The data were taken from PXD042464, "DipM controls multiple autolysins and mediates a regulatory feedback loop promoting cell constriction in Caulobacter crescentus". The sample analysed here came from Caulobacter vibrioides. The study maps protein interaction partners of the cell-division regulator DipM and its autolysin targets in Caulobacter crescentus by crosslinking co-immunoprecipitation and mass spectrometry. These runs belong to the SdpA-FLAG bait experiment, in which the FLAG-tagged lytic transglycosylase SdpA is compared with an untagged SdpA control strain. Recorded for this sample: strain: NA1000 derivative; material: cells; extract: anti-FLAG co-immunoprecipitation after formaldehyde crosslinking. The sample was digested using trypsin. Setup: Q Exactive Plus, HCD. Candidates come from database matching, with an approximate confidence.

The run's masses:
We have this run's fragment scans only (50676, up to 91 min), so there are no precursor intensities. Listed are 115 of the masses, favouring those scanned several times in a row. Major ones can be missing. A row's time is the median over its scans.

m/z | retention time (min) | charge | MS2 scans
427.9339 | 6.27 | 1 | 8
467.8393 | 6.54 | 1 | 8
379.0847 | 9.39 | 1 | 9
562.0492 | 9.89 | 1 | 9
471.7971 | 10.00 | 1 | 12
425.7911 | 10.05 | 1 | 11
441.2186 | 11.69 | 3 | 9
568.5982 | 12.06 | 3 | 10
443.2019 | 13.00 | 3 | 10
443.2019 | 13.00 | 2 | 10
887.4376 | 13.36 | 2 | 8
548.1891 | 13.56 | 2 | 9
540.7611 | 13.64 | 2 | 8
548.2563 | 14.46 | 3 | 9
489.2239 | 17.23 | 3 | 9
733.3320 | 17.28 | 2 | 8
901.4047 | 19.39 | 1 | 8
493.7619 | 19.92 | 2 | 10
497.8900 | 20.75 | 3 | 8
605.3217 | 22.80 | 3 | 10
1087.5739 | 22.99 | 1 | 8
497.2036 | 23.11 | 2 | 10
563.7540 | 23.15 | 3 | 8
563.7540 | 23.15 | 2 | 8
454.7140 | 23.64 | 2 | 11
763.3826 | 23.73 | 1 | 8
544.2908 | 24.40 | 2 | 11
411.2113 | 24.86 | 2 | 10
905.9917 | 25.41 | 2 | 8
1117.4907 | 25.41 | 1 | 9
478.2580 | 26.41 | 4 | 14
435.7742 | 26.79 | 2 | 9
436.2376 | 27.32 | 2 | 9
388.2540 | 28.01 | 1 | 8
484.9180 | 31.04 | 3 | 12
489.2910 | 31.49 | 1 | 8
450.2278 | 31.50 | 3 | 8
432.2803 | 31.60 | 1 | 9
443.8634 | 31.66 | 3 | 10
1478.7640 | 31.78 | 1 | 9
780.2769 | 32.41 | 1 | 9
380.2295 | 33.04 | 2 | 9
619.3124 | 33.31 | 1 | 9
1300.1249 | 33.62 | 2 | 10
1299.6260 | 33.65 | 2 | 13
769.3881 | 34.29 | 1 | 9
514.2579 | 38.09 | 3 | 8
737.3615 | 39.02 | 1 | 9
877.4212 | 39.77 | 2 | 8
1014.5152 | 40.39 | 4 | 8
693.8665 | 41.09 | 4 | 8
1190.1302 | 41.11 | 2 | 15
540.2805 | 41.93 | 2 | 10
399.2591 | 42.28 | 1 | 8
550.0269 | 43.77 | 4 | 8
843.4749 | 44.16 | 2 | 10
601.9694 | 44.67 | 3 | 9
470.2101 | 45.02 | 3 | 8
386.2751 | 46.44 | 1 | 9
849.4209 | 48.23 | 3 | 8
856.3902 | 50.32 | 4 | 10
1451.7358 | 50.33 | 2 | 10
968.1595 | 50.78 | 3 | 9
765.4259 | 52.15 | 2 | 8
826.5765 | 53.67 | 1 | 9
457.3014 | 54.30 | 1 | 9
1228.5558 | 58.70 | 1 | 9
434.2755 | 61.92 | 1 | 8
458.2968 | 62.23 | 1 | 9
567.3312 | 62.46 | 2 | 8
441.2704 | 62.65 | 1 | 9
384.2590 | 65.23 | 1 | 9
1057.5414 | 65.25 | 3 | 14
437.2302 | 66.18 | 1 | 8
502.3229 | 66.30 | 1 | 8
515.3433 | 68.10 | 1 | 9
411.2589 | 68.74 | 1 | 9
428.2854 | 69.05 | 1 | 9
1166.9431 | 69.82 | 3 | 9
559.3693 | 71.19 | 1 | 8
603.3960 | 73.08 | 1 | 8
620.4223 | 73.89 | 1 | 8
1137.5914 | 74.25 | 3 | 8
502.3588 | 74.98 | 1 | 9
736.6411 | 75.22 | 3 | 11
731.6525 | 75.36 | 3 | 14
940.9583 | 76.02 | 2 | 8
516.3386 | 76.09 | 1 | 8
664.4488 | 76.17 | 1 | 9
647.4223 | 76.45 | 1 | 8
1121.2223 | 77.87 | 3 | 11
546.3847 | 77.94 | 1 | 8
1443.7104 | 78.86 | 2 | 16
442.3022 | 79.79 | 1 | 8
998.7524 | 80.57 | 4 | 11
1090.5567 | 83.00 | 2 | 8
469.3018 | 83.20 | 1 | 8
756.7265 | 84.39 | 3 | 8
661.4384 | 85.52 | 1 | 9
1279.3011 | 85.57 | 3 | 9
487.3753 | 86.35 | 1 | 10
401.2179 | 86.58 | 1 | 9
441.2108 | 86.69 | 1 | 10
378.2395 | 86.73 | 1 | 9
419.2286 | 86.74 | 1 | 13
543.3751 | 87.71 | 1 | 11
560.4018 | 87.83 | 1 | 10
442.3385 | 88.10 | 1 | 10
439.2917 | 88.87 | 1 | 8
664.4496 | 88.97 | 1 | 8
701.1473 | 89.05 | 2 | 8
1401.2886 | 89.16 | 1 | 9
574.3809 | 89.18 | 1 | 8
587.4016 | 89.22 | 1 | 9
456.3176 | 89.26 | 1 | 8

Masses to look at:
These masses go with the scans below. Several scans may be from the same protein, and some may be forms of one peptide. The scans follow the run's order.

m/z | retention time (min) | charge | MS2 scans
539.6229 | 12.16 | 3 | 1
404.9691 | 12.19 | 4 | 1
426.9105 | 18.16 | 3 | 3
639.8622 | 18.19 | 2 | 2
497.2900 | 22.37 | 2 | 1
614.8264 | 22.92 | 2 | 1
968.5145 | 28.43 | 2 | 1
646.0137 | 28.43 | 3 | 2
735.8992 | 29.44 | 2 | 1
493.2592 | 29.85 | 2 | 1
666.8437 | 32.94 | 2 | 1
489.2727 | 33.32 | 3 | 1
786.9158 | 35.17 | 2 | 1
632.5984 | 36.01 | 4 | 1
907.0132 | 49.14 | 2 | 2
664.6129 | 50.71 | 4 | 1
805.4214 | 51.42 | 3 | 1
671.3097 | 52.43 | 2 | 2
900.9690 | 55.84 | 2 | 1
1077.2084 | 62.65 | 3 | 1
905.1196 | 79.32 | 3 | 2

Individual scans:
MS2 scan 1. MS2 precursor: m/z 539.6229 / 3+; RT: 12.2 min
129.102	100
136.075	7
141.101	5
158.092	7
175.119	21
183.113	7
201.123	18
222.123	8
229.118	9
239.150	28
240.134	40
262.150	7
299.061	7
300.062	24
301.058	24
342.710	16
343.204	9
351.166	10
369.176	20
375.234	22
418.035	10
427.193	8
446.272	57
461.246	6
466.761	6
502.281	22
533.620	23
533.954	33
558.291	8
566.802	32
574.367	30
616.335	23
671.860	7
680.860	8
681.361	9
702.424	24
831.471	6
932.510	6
Explained peaks: 158.092 y1-NH3; 175.119 y1; 183.113 LS-H2O internal; 201.123 LS internal; 229.118 EV internal; 239.150 b2-H2O; 240.134 b2-NH3; 262.150 y2; 342.710 y6-H2O++; 343.204 y6-NH3++; 369.176 b3-NH3; 375.234 y3; 446.272 y4; 466.761 y8++; 502.281 y9++; 533.620 parent-H2O+++; 533.954 parent-NH3+++; 558.291 y10-NH3++; 566.802 y10++; 574.367 y5; 616.335 y11++; 671.860 y12-H2O++; 680.860 y12++; 681.361 y12++ isotope; 702.424 y6; 831.471 y7; 932.510 y8
Proposed peptide: QKEVEATEQKALSR
Estimated probability: 0.99
Runners-up: none close
Protein: OmpH-like outer membrane protein (CCNA_01991, A0A0H3C992)

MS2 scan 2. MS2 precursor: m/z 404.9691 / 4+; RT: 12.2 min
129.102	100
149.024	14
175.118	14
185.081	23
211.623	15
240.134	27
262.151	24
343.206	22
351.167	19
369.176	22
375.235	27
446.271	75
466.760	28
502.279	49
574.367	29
The same neutral mass as scan 1, at another charge and at about the same time. Recurring here: scan 1's y1, y2, y3, y4, y5, y8++ and y9++.
Explained peaks: 175.118 y1; 240.134 b2-NH3; 262.151 y2; 343.206 y6-NH3++; 369.176 b3-NH3; 375.235 y3; 446.271 y4; 466.760 y8++; 502.279 y9++; 574.367 y5
Proposed peptide: QKEVEATEQKALSR
Estimated probability: 0.99
Runners-up: none close
Protein: OmpH-like outer membrane protein (CCNA_01991, A0A0H3C992)

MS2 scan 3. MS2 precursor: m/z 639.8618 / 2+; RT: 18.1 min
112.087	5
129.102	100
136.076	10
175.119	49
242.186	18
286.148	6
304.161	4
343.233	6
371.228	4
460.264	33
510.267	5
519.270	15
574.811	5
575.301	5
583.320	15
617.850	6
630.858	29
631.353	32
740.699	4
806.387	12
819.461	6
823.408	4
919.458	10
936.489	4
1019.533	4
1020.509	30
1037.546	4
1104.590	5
Explained peaks: 112.087 imm. R-NH3; 175.119 y1; 242.186 b2; 286.148 y2-H2O; 304.161 y2; 343.233 b3; 460.264 y3; 510.267 y8-H2O++; 519.270 y8++; 574.811 y9-NH3++; 575.301 y4; 583.320 y9++; 630.858 parent-H2O++; 631.353 parent-NH3++; 806.387 y6-NH3; 819.461 b7; 823.408 y6; 919.458 y7-NH3; 936.489 y7; 1019.533 y8-H2O; 1020.509 y8-NH3; 1037.546 y8; 1104.590 b9
Proposed peptide: IKTLTFDRER
Estimated probability: 0.99
Runners-up: none close
Protein: OmpH-like outer membrane protein (CCNA_01991, A0A0H3C992)

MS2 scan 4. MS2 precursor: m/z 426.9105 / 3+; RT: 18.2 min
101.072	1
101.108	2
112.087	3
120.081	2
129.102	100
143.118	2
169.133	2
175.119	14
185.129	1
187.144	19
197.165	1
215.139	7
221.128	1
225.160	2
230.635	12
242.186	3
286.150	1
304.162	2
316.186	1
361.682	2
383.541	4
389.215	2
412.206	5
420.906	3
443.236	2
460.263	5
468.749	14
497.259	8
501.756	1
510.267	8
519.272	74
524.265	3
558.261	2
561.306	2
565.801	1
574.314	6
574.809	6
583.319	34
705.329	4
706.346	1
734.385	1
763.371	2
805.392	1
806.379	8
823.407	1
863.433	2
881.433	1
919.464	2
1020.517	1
Same neutral mass as scan 3, at another charge and at about the same time. The peaks in common include scan 3's b2, y1, y2, y3, y6, y8++ and y9++.
Explained peaks: 101.108 imm. K; 112.087 imm. R-NH3; 120.081 imm. F; 175.119 y1; 187.144 TL-CO internal; 215.139 TL internal; 225.160 b2-NH3; 230.635 y3++; 242.186 b2; 286.150 y2-H2O; 304.162 y2; 316.186 TLT internal; 361.682 y5++; 389.215 y9+++; 412.206 y6++; 420.906 parent-H2O+++; 443.236 y3-NH3; 460.263 y3; 468.749 y7++; 510.267 y8-H2O++; 519.272 y8++; 558.261 y4-NH3; 574.314 y9-H2O++; 574.809 y9-NH3++; 583.319 y9++; 705.329 y5-NH3; 805.392 y6-H2O; 806.379 y6-NH3; 823.407 y6; 919.464 y7-NH3; 1020.517 y8-NH3
Proposed peptide: IKTLTFDRER
Estimated probability: 0.99
Runners-up: none close
Protein: OmpH-like outer membrane protein (CCNA_01991, A0A0H3C992)

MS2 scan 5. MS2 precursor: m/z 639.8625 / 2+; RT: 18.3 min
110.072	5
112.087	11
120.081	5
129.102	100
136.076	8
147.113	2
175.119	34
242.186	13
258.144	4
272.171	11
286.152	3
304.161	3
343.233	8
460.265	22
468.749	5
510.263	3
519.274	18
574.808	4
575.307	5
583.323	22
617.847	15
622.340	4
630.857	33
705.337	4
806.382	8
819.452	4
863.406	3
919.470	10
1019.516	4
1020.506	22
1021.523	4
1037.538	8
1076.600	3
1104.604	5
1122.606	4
Same neutral mass as scan 4, in a different charge state and at about the same time. Recurring here: scan 4's b2, y1, y2, y3, y7++, y8++ and y9++.
Explained peaks: 112.087 imm. R-NH3; 120.081 imm. F; 175.119 y1; 242.186 b2; 286.152 y2-H2O; 304.161 y2; 343.233 b3; 460.265 y3; 468.749 y7++; 510.263 y8-H2O++; 519.274 y8++; 574.808 y9-NH3++; 575.307 y9-NH3++ isotope; 583.323 y9++; 630.857 parent-H2O++; 705.337 y5-NH3; 806.382 y6-NH3; 819.452 b7; 919.470 y7-NH3; 1019.516 y8-H2O; 1020.506 y8-NH3; 1037.538 y8; 1104.604 b9
Proposed peptide: IKTLTFDRER
Estimated probability: 0.99
Runners-up: none close
Protein: OmpH-like outer membrane protein (CCNA_01991, A0A0H3C992)

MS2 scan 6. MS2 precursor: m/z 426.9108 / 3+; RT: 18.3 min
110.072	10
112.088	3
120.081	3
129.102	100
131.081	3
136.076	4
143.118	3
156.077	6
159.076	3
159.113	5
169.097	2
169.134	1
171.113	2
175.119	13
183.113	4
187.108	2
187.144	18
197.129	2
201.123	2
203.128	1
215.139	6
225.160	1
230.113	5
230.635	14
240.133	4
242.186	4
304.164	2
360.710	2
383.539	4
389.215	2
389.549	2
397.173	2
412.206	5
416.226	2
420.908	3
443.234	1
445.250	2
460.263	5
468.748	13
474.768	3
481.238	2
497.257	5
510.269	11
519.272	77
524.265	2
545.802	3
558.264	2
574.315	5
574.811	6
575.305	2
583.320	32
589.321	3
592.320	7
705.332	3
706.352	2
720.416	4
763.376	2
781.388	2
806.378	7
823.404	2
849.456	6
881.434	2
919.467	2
Same neutral mass as scan 5, at another charge and at about the same time. Recurring here: scan 5's b2, y1, y2, y3, y7++, y8++ and y9++.
Explained peaks: 112.088 imm. R-NH3; 120.081 imm. F; 175.119 y1; 187.144 TL-CO internal; 197.129 TL-H2O internal; 215.139 TL internal; 225.160 b2-NH3; 230.635 y3++; 242.186 b2; 304.164 y2; 389.215 y9+++; 389.549 y9+++ isotope; 412.206 y6++; 420.908 parent-H2O+++; 443.234 y3-NH3; 460.263 y3; 468.748 y7++; 510.269 y8-H2O++; 519.272 y8++; 558.264 y4-NH3; 574.315 y9-H2O++; 574.811 y9-NH3++; 583.320 y9++; 705.332 y5-NH3; 806.378 y6-NH3; 823.404 y6; 919.467 y7-NH3
Proposed peptide: IKTLTFDRER
Estimated probability: 0.99
Runners-up: none close
Protein: OmpH-like outer membrane protein (CCNA_01991, A0A0H3C992)

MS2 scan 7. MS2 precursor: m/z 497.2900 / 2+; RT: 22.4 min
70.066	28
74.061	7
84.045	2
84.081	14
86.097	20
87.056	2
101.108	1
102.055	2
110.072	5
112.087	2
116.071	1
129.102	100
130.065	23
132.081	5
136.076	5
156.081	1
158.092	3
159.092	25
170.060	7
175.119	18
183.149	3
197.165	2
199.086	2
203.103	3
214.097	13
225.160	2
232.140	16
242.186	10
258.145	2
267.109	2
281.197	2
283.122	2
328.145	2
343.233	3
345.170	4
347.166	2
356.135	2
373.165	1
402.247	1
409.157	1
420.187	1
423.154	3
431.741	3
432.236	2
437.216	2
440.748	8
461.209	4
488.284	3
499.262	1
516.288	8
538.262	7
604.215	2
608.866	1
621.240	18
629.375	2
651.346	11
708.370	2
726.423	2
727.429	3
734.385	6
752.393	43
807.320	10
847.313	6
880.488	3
Relative to scan 3, the neutral mass is about 285.14 Da lighter. Shared peaks include scan 3's b2, b3 and y1. Moved by the same mass, divided by the ion's charge: scan 3's y6 to 538.262 (y4 here), y7 to 651.346 (y5 here), y8 to 752.393 (y6 here), y9++ to 440.748 (y7++ here).
Explained peaks: 74.061 imm. T; 84.081 imm. K-NH3; 86.097 imm. L/I; 101.108 imm. K; 112.087 imm. R-NH3; 158.092 y1-NH3; 175.119 y1; 225.160 b2-NH3; 242.186 b2; 343.233 b3; 420.187 y3-NH3; 431.741 y7-H2O++; 432.236 y7-NH3++; 437.216 y3; 440.748 y7++; 488.284 parent-H2O++; 538.262 y4; 651.346 y5; 734.385 y6-H2O; 752.393 y6; 880.488 y7
Proposed peptide: IKTLTFDR
Estimated probability: 0.99
Runners-up: none close
Protein: OmpH-like outer membrane protein (CCNA_01991, A0A0H3C992)
Further peaks fit a co-eluting peptide: WWC[+57.0215]NDGR, charge 2, m/z 497.20; its peaks: 232.140 y2; 347.166 y3; 373.165 b2; 461.209 y4; 621.240 y5; 807.320 y6

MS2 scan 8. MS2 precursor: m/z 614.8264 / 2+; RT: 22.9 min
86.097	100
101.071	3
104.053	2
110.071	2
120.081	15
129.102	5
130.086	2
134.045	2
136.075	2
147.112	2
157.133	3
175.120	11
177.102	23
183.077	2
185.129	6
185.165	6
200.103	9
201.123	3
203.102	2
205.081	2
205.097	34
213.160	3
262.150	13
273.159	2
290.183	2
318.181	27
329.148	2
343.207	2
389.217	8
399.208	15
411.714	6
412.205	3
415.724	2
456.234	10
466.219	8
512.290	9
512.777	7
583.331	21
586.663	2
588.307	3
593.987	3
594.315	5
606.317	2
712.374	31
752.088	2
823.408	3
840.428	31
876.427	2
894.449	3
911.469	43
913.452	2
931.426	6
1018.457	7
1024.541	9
Explained peaks: 86.097 imm. L/I; 101.071 imm. Q; 110.071 imm. H; 120.081 imm. F; 157.133 IA-CO internal; 175.120 y1; 177.102 a2; 185.129 IA internal; 200.103 AQ internal; 205.097 b2; 262.150 y2; 290.183 a3; 318.181 b3; 389.217 b4; 399.208 y3; 411.714 y7-H2O++; 412.205 y7-NH3++; 456.234 y8++; 512.290 y4; 512.777 y9++; 583.331 y5; 606.317 parent-NH3++; 712.374 y6; 823.408 y7-NH3; 840.428 y7; 894.449 y8-NH3; 911.469 y8; 1024.541 y9
Proposed peptide: GFIAQEAIHSR
Estimated probability: 0.99
Runners-up: none close
Protein: Metal-dependent hydrolase (CCNA_01406, A0A0H3C6G1)

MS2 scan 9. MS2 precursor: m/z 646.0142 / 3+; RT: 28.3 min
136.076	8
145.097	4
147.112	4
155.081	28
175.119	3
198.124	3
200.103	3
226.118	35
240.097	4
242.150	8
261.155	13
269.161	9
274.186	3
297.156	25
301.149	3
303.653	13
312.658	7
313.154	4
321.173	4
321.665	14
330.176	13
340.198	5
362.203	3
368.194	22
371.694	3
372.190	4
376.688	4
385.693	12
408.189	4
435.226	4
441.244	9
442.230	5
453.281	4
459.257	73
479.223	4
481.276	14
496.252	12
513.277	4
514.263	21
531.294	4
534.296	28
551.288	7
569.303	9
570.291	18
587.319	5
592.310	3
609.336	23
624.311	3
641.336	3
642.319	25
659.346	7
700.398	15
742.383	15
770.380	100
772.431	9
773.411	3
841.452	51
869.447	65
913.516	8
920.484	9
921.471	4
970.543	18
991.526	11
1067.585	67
Explained peaks: 147.112 y1; 155.081 PG internal; 198.124 QP-CO internal; 200.103 GAA internal; 226.118 QP internal; 242.150 LQ internal; 261.155 y2; 297.156 PGAA internal; 312.658 b5-H2O++; 313.154 b5-NH3++; 321.665 b5++; 362.203 y3; 368.194 PGAAA internal; 376.688 b6-H2O++; 385.693 b6++; 435.226 b7++; 441.244 y4-H2O; 442.230 y4-NH3; 459.257 y4; 481.276 PGAAAL internal; 496.252 b4-H2O; 513.277 RLDQ internal; 514.263 b4; 534.296 y11++; 569.303 y5-H2O; 570.291 y5-NH3; 587.319 y5; 624.311 b5-H2O; 642.319 b5; 700.398 y6; 742.383 a6; 770.380 b6; 841.452 a7; 869.447 b7; 913.516 y9; 1067.585 y11
Proposed peptide: ERLDQQVPGAAALQPTNK
Estimated probability: 0.99
Runners-up: none close
Protein: OmpH-like outer membrane protein (CCNA_01991, A0A0H3C992)

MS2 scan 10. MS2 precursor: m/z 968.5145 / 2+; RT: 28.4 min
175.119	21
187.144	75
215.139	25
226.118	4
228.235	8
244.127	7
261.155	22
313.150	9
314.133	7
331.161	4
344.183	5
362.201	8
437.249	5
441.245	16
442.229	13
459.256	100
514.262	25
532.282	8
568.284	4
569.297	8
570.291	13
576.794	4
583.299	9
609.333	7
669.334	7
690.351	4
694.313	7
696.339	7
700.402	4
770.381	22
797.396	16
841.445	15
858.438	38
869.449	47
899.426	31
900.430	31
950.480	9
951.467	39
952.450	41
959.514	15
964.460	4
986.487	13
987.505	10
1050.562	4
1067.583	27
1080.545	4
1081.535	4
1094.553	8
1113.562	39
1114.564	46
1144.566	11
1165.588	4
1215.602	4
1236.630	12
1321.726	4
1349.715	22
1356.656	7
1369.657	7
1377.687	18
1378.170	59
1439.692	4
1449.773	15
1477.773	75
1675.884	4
The same neutral mass as scan 9, in a different charge state and at about the same time. Recurring here: scan 9's b4, b6, b7, y2, y3, y4, y6 and y11.
Explained peaks: 226.118 QP internal; 244.127 y2-NH3; 261.155 y2; 313.150 PTN internal; 362.201 y3; 441.245 y4-H2O; 442.229 y4-NH3; 459.256 y4; 514.262 b4; 569.297 y5-H2O; 570.291 y5-NH3; 583.299 b11++; 700.402 y6; 770.381 b6; 869.449 b7; 959.514 parent-H2O++; 1050.562 y11-NH3; 1067.583 y11; 1094.553 b10; 1165.588 b11; 1236.630 b12; 1321.726 a13; 1349.715 b13; 1449.773 a14; 1477.773 b14; 1675.884 b16
Proposed peptide: ERLDQQVPGAAALQPTNK
Estimated probability: 0.90
Runners-up: RELDQQVPGAAALQPTNK 0.10
Protein: OmpH-like outer membrane protein (CCNA_01991, A0A0H3C992)

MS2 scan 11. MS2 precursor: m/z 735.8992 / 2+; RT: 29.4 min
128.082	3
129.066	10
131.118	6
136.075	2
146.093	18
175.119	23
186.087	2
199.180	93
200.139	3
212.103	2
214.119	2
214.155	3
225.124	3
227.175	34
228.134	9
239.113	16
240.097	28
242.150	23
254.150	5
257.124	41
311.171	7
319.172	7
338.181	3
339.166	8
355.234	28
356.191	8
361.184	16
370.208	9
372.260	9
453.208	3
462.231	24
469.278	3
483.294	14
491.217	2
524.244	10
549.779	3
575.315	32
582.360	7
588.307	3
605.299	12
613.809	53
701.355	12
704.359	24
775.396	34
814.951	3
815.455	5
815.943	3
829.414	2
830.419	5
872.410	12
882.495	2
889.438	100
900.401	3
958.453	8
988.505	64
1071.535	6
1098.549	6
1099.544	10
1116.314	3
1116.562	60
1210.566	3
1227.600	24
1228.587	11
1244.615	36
Explained peaks: 175.119 y1; 186.087 NA internal; 199.180 a2; 200.139 QV-CO internal; 214.119 VN internal; 214.155 IQ-CO internal; 227.175 b2; 228.134 QV internal; 242.150 IQ internal; 257.124 QQ internal; 355.234 b3; 356.191 QQV internal; 361.184 y3; 370.208 IQQ internal; 462.231 y4; 469.278 IQQV internal; 483.294 b4; 549.779 y10-H2O++; 575.315 y5; 582.360 b5; 613.809 y11-H2O++; 704.359 y6; 775.396 y7; 872.410 y8-NH3; 889.438 y8; 988.505 y9; 1098.549 y10-H2O; 1099.544 y10-NH3; 1116.562 y10; 1227.600 y11-NH3; 1244.615 y11
Proposed peptide: IIQQVNAELTGER
Estimated probability: 0.99
Runners-up: none close
Protein: OmpH-like outer membrane protein (CCNA_01991, A0A0H3C992)

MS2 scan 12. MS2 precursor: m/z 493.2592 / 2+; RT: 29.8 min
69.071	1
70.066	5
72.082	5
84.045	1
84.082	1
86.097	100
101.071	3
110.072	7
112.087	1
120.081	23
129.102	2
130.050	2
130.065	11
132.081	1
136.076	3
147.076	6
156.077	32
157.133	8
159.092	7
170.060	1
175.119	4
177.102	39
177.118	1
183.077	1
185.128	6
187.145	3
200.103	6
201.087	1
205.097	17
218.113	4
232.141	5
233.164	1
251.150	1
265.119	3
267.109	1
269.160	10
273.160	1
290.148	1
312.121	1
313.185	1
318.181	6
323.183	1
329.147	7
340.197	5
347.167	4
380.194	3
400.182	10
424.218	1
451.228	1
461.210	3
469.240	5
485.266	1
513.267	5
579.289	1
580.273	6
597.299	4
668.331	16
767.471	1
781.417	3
Relative to scan 8, the neutral mass is about 243.13 Da lighter. Shared peaks include scan 8's b2 and b3. Moved by the same mass: that scan's y3 to 156.077 (y1 here), y4 to 269.160 (y2 here), y5 to 340.197 (y3 here), y6 to 469.240 (y4 here), y7 to 597.299 (y5 here).
Explained peaks: 84.045 imm. E-H2O; 86.097 imm. L/I; 101.071 imm. Q; 110.072 imm. H; 120.081 imm. F; 156.077 y1; 157.133 IA-CO internal; 177.102 a2; 183.077 EA-H2O internal; 185.128 IA internal; 200.103 AQ internal; 201.087 EA internal; 205.097 b2; 251.150 y2-H2O; 269.160 y2; 290.148 y5-H2O++; 313.185 IAQ internal; 318.181 b3; 329.147 AQE internal; 340.197 y3; 400.182 AQEA internal; 451.228 y4-H2O; 469.240 y4; 579.289 y5-H2O; 580.273 y5-NH3; 597.299 y5; 668.331 y6; 781.417 y7
Proposed peptide: GFIAQEAIH
Estimated probability: 0.99
Runners-up: none close
Protein: Metal-dependent hydrolase (CCNA_01406, A0A0H3C6G1)

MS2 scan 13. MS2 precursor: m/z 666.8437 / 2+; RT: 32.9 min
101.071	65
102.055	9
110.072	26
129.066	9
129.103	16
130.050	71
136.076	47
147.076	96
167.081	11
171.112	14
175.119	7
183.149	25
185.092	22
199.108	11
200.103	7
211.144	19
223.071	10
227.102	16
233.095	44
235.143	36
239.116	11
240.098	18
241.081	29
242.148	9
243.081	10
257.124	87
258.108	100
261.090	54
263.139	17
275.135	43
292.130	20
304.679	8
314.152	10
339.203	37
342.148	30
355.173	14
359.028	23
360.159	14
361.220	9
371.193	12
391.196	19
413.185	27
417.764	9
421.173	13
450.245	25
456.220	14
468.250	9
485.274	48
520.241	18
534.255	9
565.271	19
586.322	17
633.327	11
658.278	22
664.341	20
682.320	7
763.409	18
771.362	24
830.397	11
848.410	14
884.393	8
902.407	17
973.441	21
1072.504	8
Explained peaks: 101.071 imm. Q; 102.055 imm. E; 129.066 y1-H2O; 130.050 y1-NH3; 136.076 imm. Y; 147.076 y1; 235.143 a2; 257.124 y2-H2O; 258.108 y2-NH3; 263.139 b2; 275.135 y2; 339.203 PIQ internal; 371.193 y3-NH3; 391.196 b3; 421.173 YQE internal; 468.250 y4-NH3; 485.274 y4; 520.241 b4; 534.255 YQEL internal; 586.322 y5; 633.327 b5; 830.397 b7-H2O; 848.410 b7
Proposed peptide: VYQELNTPIQQ
Estimated probability: 0.99
Runners-up: none close
Protein: OmpH-like outer membrane protein (CCNA_01991, A0A0H3C992)

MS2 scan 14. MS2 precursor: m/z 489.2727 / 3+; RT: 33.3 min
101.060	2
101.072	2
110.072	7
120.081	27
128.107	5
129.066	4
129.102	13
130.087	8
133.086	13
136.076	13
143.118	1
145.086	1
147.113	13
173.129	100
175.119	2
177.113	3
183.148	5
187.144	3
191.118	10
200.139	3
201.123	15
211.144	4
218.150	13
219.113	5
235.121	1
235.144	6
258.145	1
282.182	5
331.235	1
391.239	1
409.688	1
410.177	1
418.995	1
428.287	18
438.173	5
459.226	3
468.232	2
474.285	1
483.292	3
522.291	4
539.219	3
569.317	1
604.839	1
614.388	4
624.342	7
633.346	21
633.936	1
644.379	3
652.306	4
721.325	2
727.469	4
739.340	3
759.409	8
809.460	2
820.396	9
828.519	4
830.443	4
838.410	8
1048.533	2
Explained peaks: 101.072 GA-CO internal; 110.072 imm. H; 129.066 GA internal; 129.102 y1-H2O; 130.087 y1-NH3; 147.113 y1; 173.129 a2; 183.148 PL-CO internal; 200.139 y2-H2O; 201.123 b2; 211.144 PL internal; 218.150 y2; 258.145 b3; 282.182 PLA internal; 331.235 y3; 428.287 y4; 474.285 y9-H2O++; 483.292 y9++; 569.317 y11++; 604.839 y12++; 614.388 y6; 624.342 y13-H2O++; 633.346 y13++; 721.325 b8-H2O; 727.469 y7; 739.340 b8; 828.519 y8
Proposed peptide: SLGAGDHTLSVPLAK
Estimated probability: 0.99
Runners-up: none close
Protein: alpha-L-rhamnosidase (CCNA_01029, A0A0H3C8G4)
Further peaks fit a co-eluting peptide: FADGPVMLK, charge 2, m/z 489.26; its peaks: 219.113 b2; 391.239 y3; 644.379 y6; 759.409 y7; 830.443 y8

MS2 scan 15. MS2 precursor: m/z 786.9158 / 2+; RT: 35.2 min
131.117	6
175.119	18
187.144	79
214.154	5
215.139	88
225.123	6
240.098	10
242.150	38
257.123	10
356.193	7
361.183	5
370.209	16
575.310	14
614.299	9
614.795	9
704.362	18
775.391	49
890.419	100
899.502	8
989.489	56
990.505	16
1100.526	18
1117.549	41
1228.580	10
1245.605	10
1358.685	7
Relative to scan 11, this peptide measures about 102.03 Da heavier. Shared peaks include scan 11's y1, y3, y5, y6 and y7.
Explained peaks: 175.119 y1; 187.144 a2; 214.154 IQ-CO internal; 215.139 b2; 242.150 IQ internal; 257.123 QQ internal; 356.193 QQV internal; 361.183 y3; 370.209 IQQ internal; 575.310 y5; 614.299 y11-H2O++; 614.795 y11-NH3++; 704.362 y6; 775.391 y7; 890.419 y8; 989.489 y9; 1100.526 y10-NH3; 1117.549 y10; 1228.580 y11-NH3; 1245.605 y11; 1358.685 y12
Proposed peptide: TIIQQVN[+0.9840]AELTGER
Estimated probability: 0.99
Runners-up: none close
Protein: OmpH-like outer membrane protein (CCNA_01991, A0A0H3C992)

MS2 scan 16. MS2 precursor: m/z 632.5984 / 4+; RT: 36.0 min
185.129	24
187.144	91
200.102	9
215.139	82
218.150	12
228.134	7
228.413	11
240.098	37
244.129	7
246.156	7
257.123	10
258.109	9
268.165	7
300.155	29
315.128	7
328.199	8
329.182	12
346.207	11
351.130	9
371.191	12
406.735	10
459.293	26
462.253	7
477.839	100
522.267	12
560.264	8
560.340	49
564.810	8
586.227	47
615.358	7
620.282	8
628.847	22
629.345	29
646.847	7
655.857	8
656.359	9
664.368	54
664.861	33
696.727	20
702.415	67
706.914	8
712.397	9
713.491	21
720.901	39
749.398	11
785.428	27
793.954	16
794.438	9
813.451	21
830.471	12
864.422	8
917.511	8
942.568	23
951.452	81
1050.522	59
Explained peaks: 185.129 b2; 218.150 y2; 244.129 AAT internal; 300.155 b3; 315.128 AQD internal; 328.199 y3-H2O; 329.182 y3-NH3; 346.207 y3; 371.191 b4; 406.735 b8-NH3++; 459.293 y4; 560.340 y5; 628.847 b12++; 629.345 b12++ isotope; 655.857 b13-NH3++; 656.359 b13-NH3++ isotope; 664.368 b13++; 702.415 y7; 712.397 b14-NH3++; 720.901 b14++; 785.428 b15++; 813.451 y8-NH3; 830.471 y8; 942.568 b9
Proposed peptide: ALDAKKTTIAQDALEQQAATLQAK
Estimated probability: 0.99
Runners-up: none close
Protein: OmpH-like outer membrane protein (CCNA_01991, A0A0H3C992)
Further peaks fit a co-eluting peptide: TLVSDQVFEAR, charge 2, m/z 632.83; its peaks: 215.139 b2; 246.156 y2; 522.267 y4; 749.398 y6; 864.422 y7; 951.452 y8; 1050.522 y9

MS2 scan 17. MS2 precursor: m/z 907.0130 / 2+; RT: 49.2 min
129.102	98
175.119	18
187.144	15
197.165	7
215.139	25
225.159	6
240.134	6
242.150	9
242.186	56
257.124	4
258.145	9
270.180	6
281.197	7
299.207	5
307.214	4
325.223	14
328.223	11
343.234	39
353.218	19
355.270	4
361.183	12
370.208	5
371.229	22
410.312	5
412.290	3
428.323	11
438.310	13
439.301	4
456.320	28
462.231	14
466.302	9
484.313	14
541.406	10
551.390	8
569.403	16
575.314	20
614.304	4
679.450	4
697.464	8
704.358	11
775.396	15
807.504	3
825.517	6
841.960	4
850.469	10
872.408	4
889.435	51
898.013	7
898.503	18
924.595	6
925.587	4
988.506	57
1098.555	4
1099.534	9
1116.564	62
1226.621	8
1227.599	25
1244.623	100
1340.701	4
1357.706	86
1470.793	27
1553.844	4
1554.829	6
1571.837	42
Against scan 11, the neutral mass is about 342.23 Da heavier. Recurring here: scan 11's y4, y5, y6, y7, y8, y9, y10 and y11. Moved by the same mass: scan 11's b2 to 569.403 (b5 here), b3 to 697.464 (b6 here), b4 to 825.517 (b7 here), b5 to 924.595 (b8 here).
Explained peaks: 175.119 y1; 187.144 TI-CO internal; 215.139 TI internal; 225.159 b2-NH3; 242.150 IQ internal; 242.186 b2; 257.124 QQ internal; 325.223 b3-H2O; 328.223 TII internal; 343.234 b3; 361.183 y3; 370.208 IQQ internal; 428.323 a4; 438.310 b4-H2O; 456.320 b4; 462.231 y4; 541.406 a5; 551.390 b5-H2O; 569.403 b5; 575.314 y5; 614.304 y11-NH3++; 679.450 b6-H2O; 697.464 b6; 704.358 y6; 775.396 y7; 807.504 b7-H2O; 825.517 b7; 841.960 y15-NH3++; 850.469 y15++; 872.408 y8-NH3; 889.435 y8; 898.013 parent-H2O++; 898.503 parent-NH3++; 924.595 b8; 988.506 y9; 1098.555 y10-H2O; 1099.534 y10-NH3; 1116.564 y10; 1226.621 y11-H2O; 1227.599 y11-NH3; 1244.623 y11; 1357.706 y12; 1470.793 y13; 1571.837 y14
Proposed peptide: LKTIIQQVNAELTGER
Estimated probability: 0.99
Runners-up: none close
Protein: OmpH-like outer membrane protein (CCNA_01991, A0A0H3C992)

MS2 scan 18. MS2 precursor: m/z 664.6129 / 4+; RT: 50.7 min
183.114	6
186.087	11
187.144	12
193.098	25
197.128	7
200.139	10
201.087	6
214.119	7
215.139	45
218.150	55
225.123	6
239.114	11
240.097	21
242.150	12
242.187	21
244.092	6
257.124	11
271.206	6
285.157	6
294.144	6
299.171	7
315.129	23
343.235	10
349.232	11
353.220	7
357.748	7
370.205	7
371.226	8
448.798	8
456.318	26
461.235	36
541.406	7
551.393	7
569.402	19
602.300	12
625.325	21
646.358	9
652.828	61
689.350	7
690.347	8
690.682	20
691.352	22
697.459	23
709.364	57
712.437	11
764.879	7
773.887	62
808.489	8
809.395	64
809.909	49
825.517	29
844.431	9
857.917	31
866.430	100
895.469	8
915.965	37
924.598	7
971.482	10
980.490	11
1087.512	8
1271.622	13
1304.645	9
Relative to scan 17, this peptide measures about 842.41 Da heavier. Recurring here: that scan's b2, b3, b4, b5, b6, b7 and b8. Shifted by that mass: that scan's y4 to 1304.645 (y12 here).
Explained peaks: 186.087 NA internal; 187.144 TI-CO internal; 197.128 TI-H2O internal; 200.139 y2-H2O; 201.087 AE internal; 214.119 VN internal; 215.139 TI internal; 218.150 y2; 242.150 IQ internal; 242.187 b2; 244.092 NE internal; 257.124 QQ internal; 285.157 VNA internal; 315.129 NAE internal; 343.235 b3; 349.232 b6++; 370.205 IQQ internal; 456.318 b4; 461.235 y4; 541.406 a5; 551.393 b5-H2O; 569.402 b5; 602.300 y11++; 652.828 y12++; 689.350 y6; 697.459 b6; 709.364 y13++; 764.879 y14-H2O++; 773.887 y14++; 808.489 b7-NH3; 809.395 y15++; 825.517 b7; 857.917 y16-NH3++; 866.430 y16++; 915.965 y17++; 924.598 b8; 971.482 y18-NH3++; 1304.645 y12
Proposed peptide: LKTIIQQVNAELTGERTALDNEAK
Estimated probability: 0.99
Runners-up: none close
Protein: OmpH-like outer membrane protein (CCNA_01991, A0A0H3C992)

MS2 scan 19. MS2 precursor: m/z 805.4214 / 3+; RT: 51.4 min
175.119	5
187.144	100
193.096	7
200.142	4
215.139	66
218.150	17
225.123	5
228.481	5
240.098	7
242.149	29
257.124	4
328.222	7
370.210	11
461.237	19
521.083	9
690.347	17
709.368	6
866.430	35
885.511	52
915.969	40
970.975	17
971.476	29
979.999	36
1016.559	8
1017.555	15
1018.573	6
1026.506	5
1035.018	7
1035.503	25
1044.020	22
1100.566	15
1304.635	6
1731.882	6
Compared with scan 18, the neutral mass is about 241.18 Da lighter. Shared peaks include that scan's y2, y4, y12, y13++, y16++ and y17++. Shifted by that mass: that scan's b4 to 215.139 (b2 here), b5 to 328.222 (b3 here).
Explained peaks: 187.144 a2; 200.142 y2-H2O; 215.139 b2; 218.150 y2; 242.149 IQ internal; 257.124 QQ internal; 328.222 b3; 370.210 IQQ internal; 461.237 y4; 709.368 y13++; 866.430 y16++; 915.969 y17++; 970.975 y18-H2O++; 971.476 y18-NH3++; 979.999 y18++; 1035.018 y19-H2O++; 1035.503 y19-NH3++; 1044.020 y19++; 1100.566 y20++; 1304.635 y12
Proposed peptide: TIIQQVNAELTGERTALDNEAK
Estimated probability: 0.90
Runners-up: none close
Protein: OmpH-like outer membrane protein (CCNA_01991, A0A0H3C992)

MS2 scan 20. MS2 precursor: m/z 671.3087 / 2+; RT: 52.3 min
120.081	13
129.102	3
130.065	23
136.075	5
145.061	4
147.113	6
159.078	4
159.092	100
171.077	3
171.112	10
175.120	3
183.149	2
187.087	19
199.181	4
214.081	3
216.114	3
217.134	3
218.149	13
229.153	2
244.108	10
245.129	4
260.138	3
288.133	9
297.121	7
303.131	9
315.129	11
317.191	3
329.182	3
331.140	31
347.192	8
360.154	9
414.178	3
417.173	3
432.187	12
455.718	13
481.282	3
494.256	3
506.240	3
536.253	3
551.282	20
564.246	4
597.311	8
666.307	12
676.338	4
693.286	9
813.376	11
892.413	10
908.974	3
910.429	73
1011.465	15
Explained peaks: 120.081 imm. F; 129.102 y1-H2O; 145.061 b2; 147.113 y1; 159.092 imm. W; 216.114 GW-CO internal; 217.134 PF-CO internal; 218.149 y2; 244.108 GW internal; 245.129 PF internal; 260.138 WT-CO internal; 288.133 WT internal; 329.182 y3-H2O; 331.140 b3; 347.192 y3; 360.154 PFD internal; 414.178 b4-H2O; 417.173 PFDG internal; 432.187 b4; 455.718 y8++; 494.256 y4; 506.240 y9++; 551.282 y5; 564.246 PFDGF internal; 666.307 y6; 693.286 PFDGFE internal; 813.376 y7; 892.413 y8-H2O; 910.429 y8; 1011.465 y9
Proposed peptide: SGWTPFDGFEAK
Estimated probability: 0.99
Runners-up: none close
Protein: Dihydroorotase (CCNA_00392, A0A0H3C5S1)

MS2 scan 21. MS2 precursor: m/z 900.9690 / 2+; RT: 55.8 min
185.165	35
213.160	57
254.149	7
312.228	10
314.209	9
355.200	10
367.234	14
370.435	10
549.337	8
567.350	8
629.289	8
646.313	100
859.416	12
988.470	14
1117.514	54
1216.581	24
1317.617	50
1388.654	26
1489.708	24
Explained peaks: 185.165 a2; 213.160 b2; 254.149 VPG internal; 312.228 b3; 314.209 LVT internal; 567.350 b6-H2O; 629.289 y5-NH3; 646.313 y5; 859.416 y7; 988.470 y8; 1117.514 y9; 1216.581 y10; 1317.617 y11; 1388.654 y12; 1489.708 y13
Proposed peptide: VLVTATVEENVPGWMR
Estimated probability: 0.99
Runners-up: none close
Protein: Ribonuclease PH (rph, B8GXP2)

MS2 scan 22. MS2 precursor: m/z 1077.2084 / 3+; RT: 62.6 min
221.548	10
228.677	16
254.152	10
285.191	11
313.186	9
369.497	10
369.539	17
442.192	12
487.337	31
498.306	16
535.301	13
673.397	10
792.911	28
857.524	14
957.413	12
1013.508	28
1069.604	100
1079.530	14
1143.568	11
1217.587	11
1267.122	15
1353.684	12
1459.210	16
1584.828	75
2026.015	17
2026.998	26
Explained peaks: 285.191 a4; 313.186 b4; 442.192 PNTE internal; 487.337 y4; 535.301 y10++; 673.397 y6; 792.911 y15++; 857.524 y8; 1013.508 y19++; 1069.604 y10; 1143.568 y21++; 1459.210 y28++; 1584.828 y15; 2026.015 y19
Proposed peptide: GAALGGVTAVFEMPNTEPTTTDPDALADKLAR
Estimated probability: 0.90
Runners-up: none close
Protein: Dihydroorotase (CCNA_00392, A0A0H3C5S1)

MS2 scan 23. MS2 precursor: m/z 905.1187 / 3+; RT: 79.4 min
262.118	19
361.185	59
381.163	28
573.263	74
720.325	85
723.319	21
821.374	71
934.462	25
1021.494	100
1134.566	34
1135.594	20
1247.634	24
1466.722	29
Explained peaks: 262.118 FN internal; 361.185 y3; 381.163 b3; 573.263 y5; 720.325 y6; 723.319 b7; 821.374 y7; 934.462 y8; 1021.494 y9; 1134.566 y10; 1247.634 b13; 1466.722 y13
Proposed peptide: GHWLGGDPVGTAVFNALSLTFPDGER
Estimated probability: 0.90
Runners-up: none close
Protein: Metal-dependent hydrolase (CCNA_01406, A0A0H3C6G1)

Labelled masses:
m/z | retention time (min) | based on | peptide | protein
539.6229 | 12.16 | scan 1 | QKEVEATEQKALSR | OmpH-like outer membrane protein (A0A0H3C992)
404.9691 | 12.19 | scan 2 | QKEVEATEQKALSR | OmpH-like outer membrane protein (A0A0H3C992)
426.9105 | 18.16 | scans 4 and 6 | IKTLTFDRER | OmpH-like outer membrane protein (A0A0H3C992)
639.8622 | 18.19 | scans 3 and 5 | IKTLTFDRER | OmpH-like outer membrane protein (A0A0H3C992)
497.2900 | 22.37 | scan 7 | IKTLTFDR | OmpH-like outer membrane protein (A0A0H3C992)
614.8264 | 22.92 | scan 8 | GFIAQEAIHSR | Metal-dependent hydrolase (A0A0H3C6G1)
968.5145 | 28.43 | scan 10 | ERLDQQVPGAAALQPTNK | OmpH-like outer membrane protein (A0A0H3C992)
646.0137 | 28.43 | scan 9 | ERLDQQVPGAAALQPTNK | OmpH-like outer membrane protein (A0A0H3C992)
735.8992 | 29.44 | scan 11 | IIQQVNAELTGER | OmpH-like outer membrane protein (A0A0H3C992)
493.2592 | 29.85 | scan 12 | GFIAQEAIH | Metal-dependent hydrolase (A0A0H3C6G1)
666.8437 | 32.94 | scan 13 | VYQELNTPIQQ | OmpH-like outer membrane protein (A0A0H3C992)
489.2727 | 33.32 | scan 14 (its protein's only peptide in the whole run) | SLGAGDHTLSVPLAK | alpha-L-rhamnosidase (A0A0H3C8G4) (rests on one peptide)
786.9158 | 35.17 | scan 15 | TIIQQVN[+0.9840]AELTGER | OmpH-like outer membrane protein (A0A0H3C992)
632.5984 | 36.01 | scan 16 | ALDAKKTTIAQDALEQQAATLQAK | OmpH-like outer membrane protein (A0A0H3C992)
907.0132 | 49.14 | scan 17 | LKTIIQQVNAELTGER | OmpH-like outer membrane protein (A0A0H3C992)
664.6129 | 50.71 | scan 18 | LKTIIQQVNAELTGERTALDNEAK | OmpH-like outer membrane protein (A0A0H3C992)
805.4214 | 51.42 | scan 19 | TIIQQVNAELTGERTALDNEAK | OmpH-like outer membrane protein (A0A0H3C992)
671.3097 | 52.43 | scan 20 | SGWTPFDGFEAK | Dihydroorotase (A0A0H3C5S1)
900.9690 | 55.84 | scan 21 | VLVTATVEENVPGWMR | rph
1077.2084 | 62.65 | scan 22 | GAALGGVTAVFEMPNTEPTTTDPDALADKLAR | Dihydroorotase (A0A0H3C5S1)
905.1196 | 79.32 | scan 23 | GHWLGGDPVGTAVFNALSLTFPDGER | Metal-dependent hydrolase (A0A0H3C6G1)

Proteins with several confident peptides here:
- Scans 1, 2, 3, 4, 5, 6, 7, 9, 10, 11, 13, 15, 16, 17, 18 and 19: 11 peptides of OmpH-like outer membrane protein (CCNA_01991, A0A0H3C992). These scans cover residues 67-114, 126-150 and 187-212 of its 212 residues.
- Scans 8, 12 and 23: 3 peptides of Metal-dependent hydrolase (CCNA_01406, A0A0H3C6G1). These scans cover residues 31-56 and 79-89 of its 285 residues.
- Scans 20 and 22: 2 peptides of Dihydroorotase (CCNA_00392, A0A0H3C5S1). These scans cover residues 82-113 and 397-408 of its 444 residues.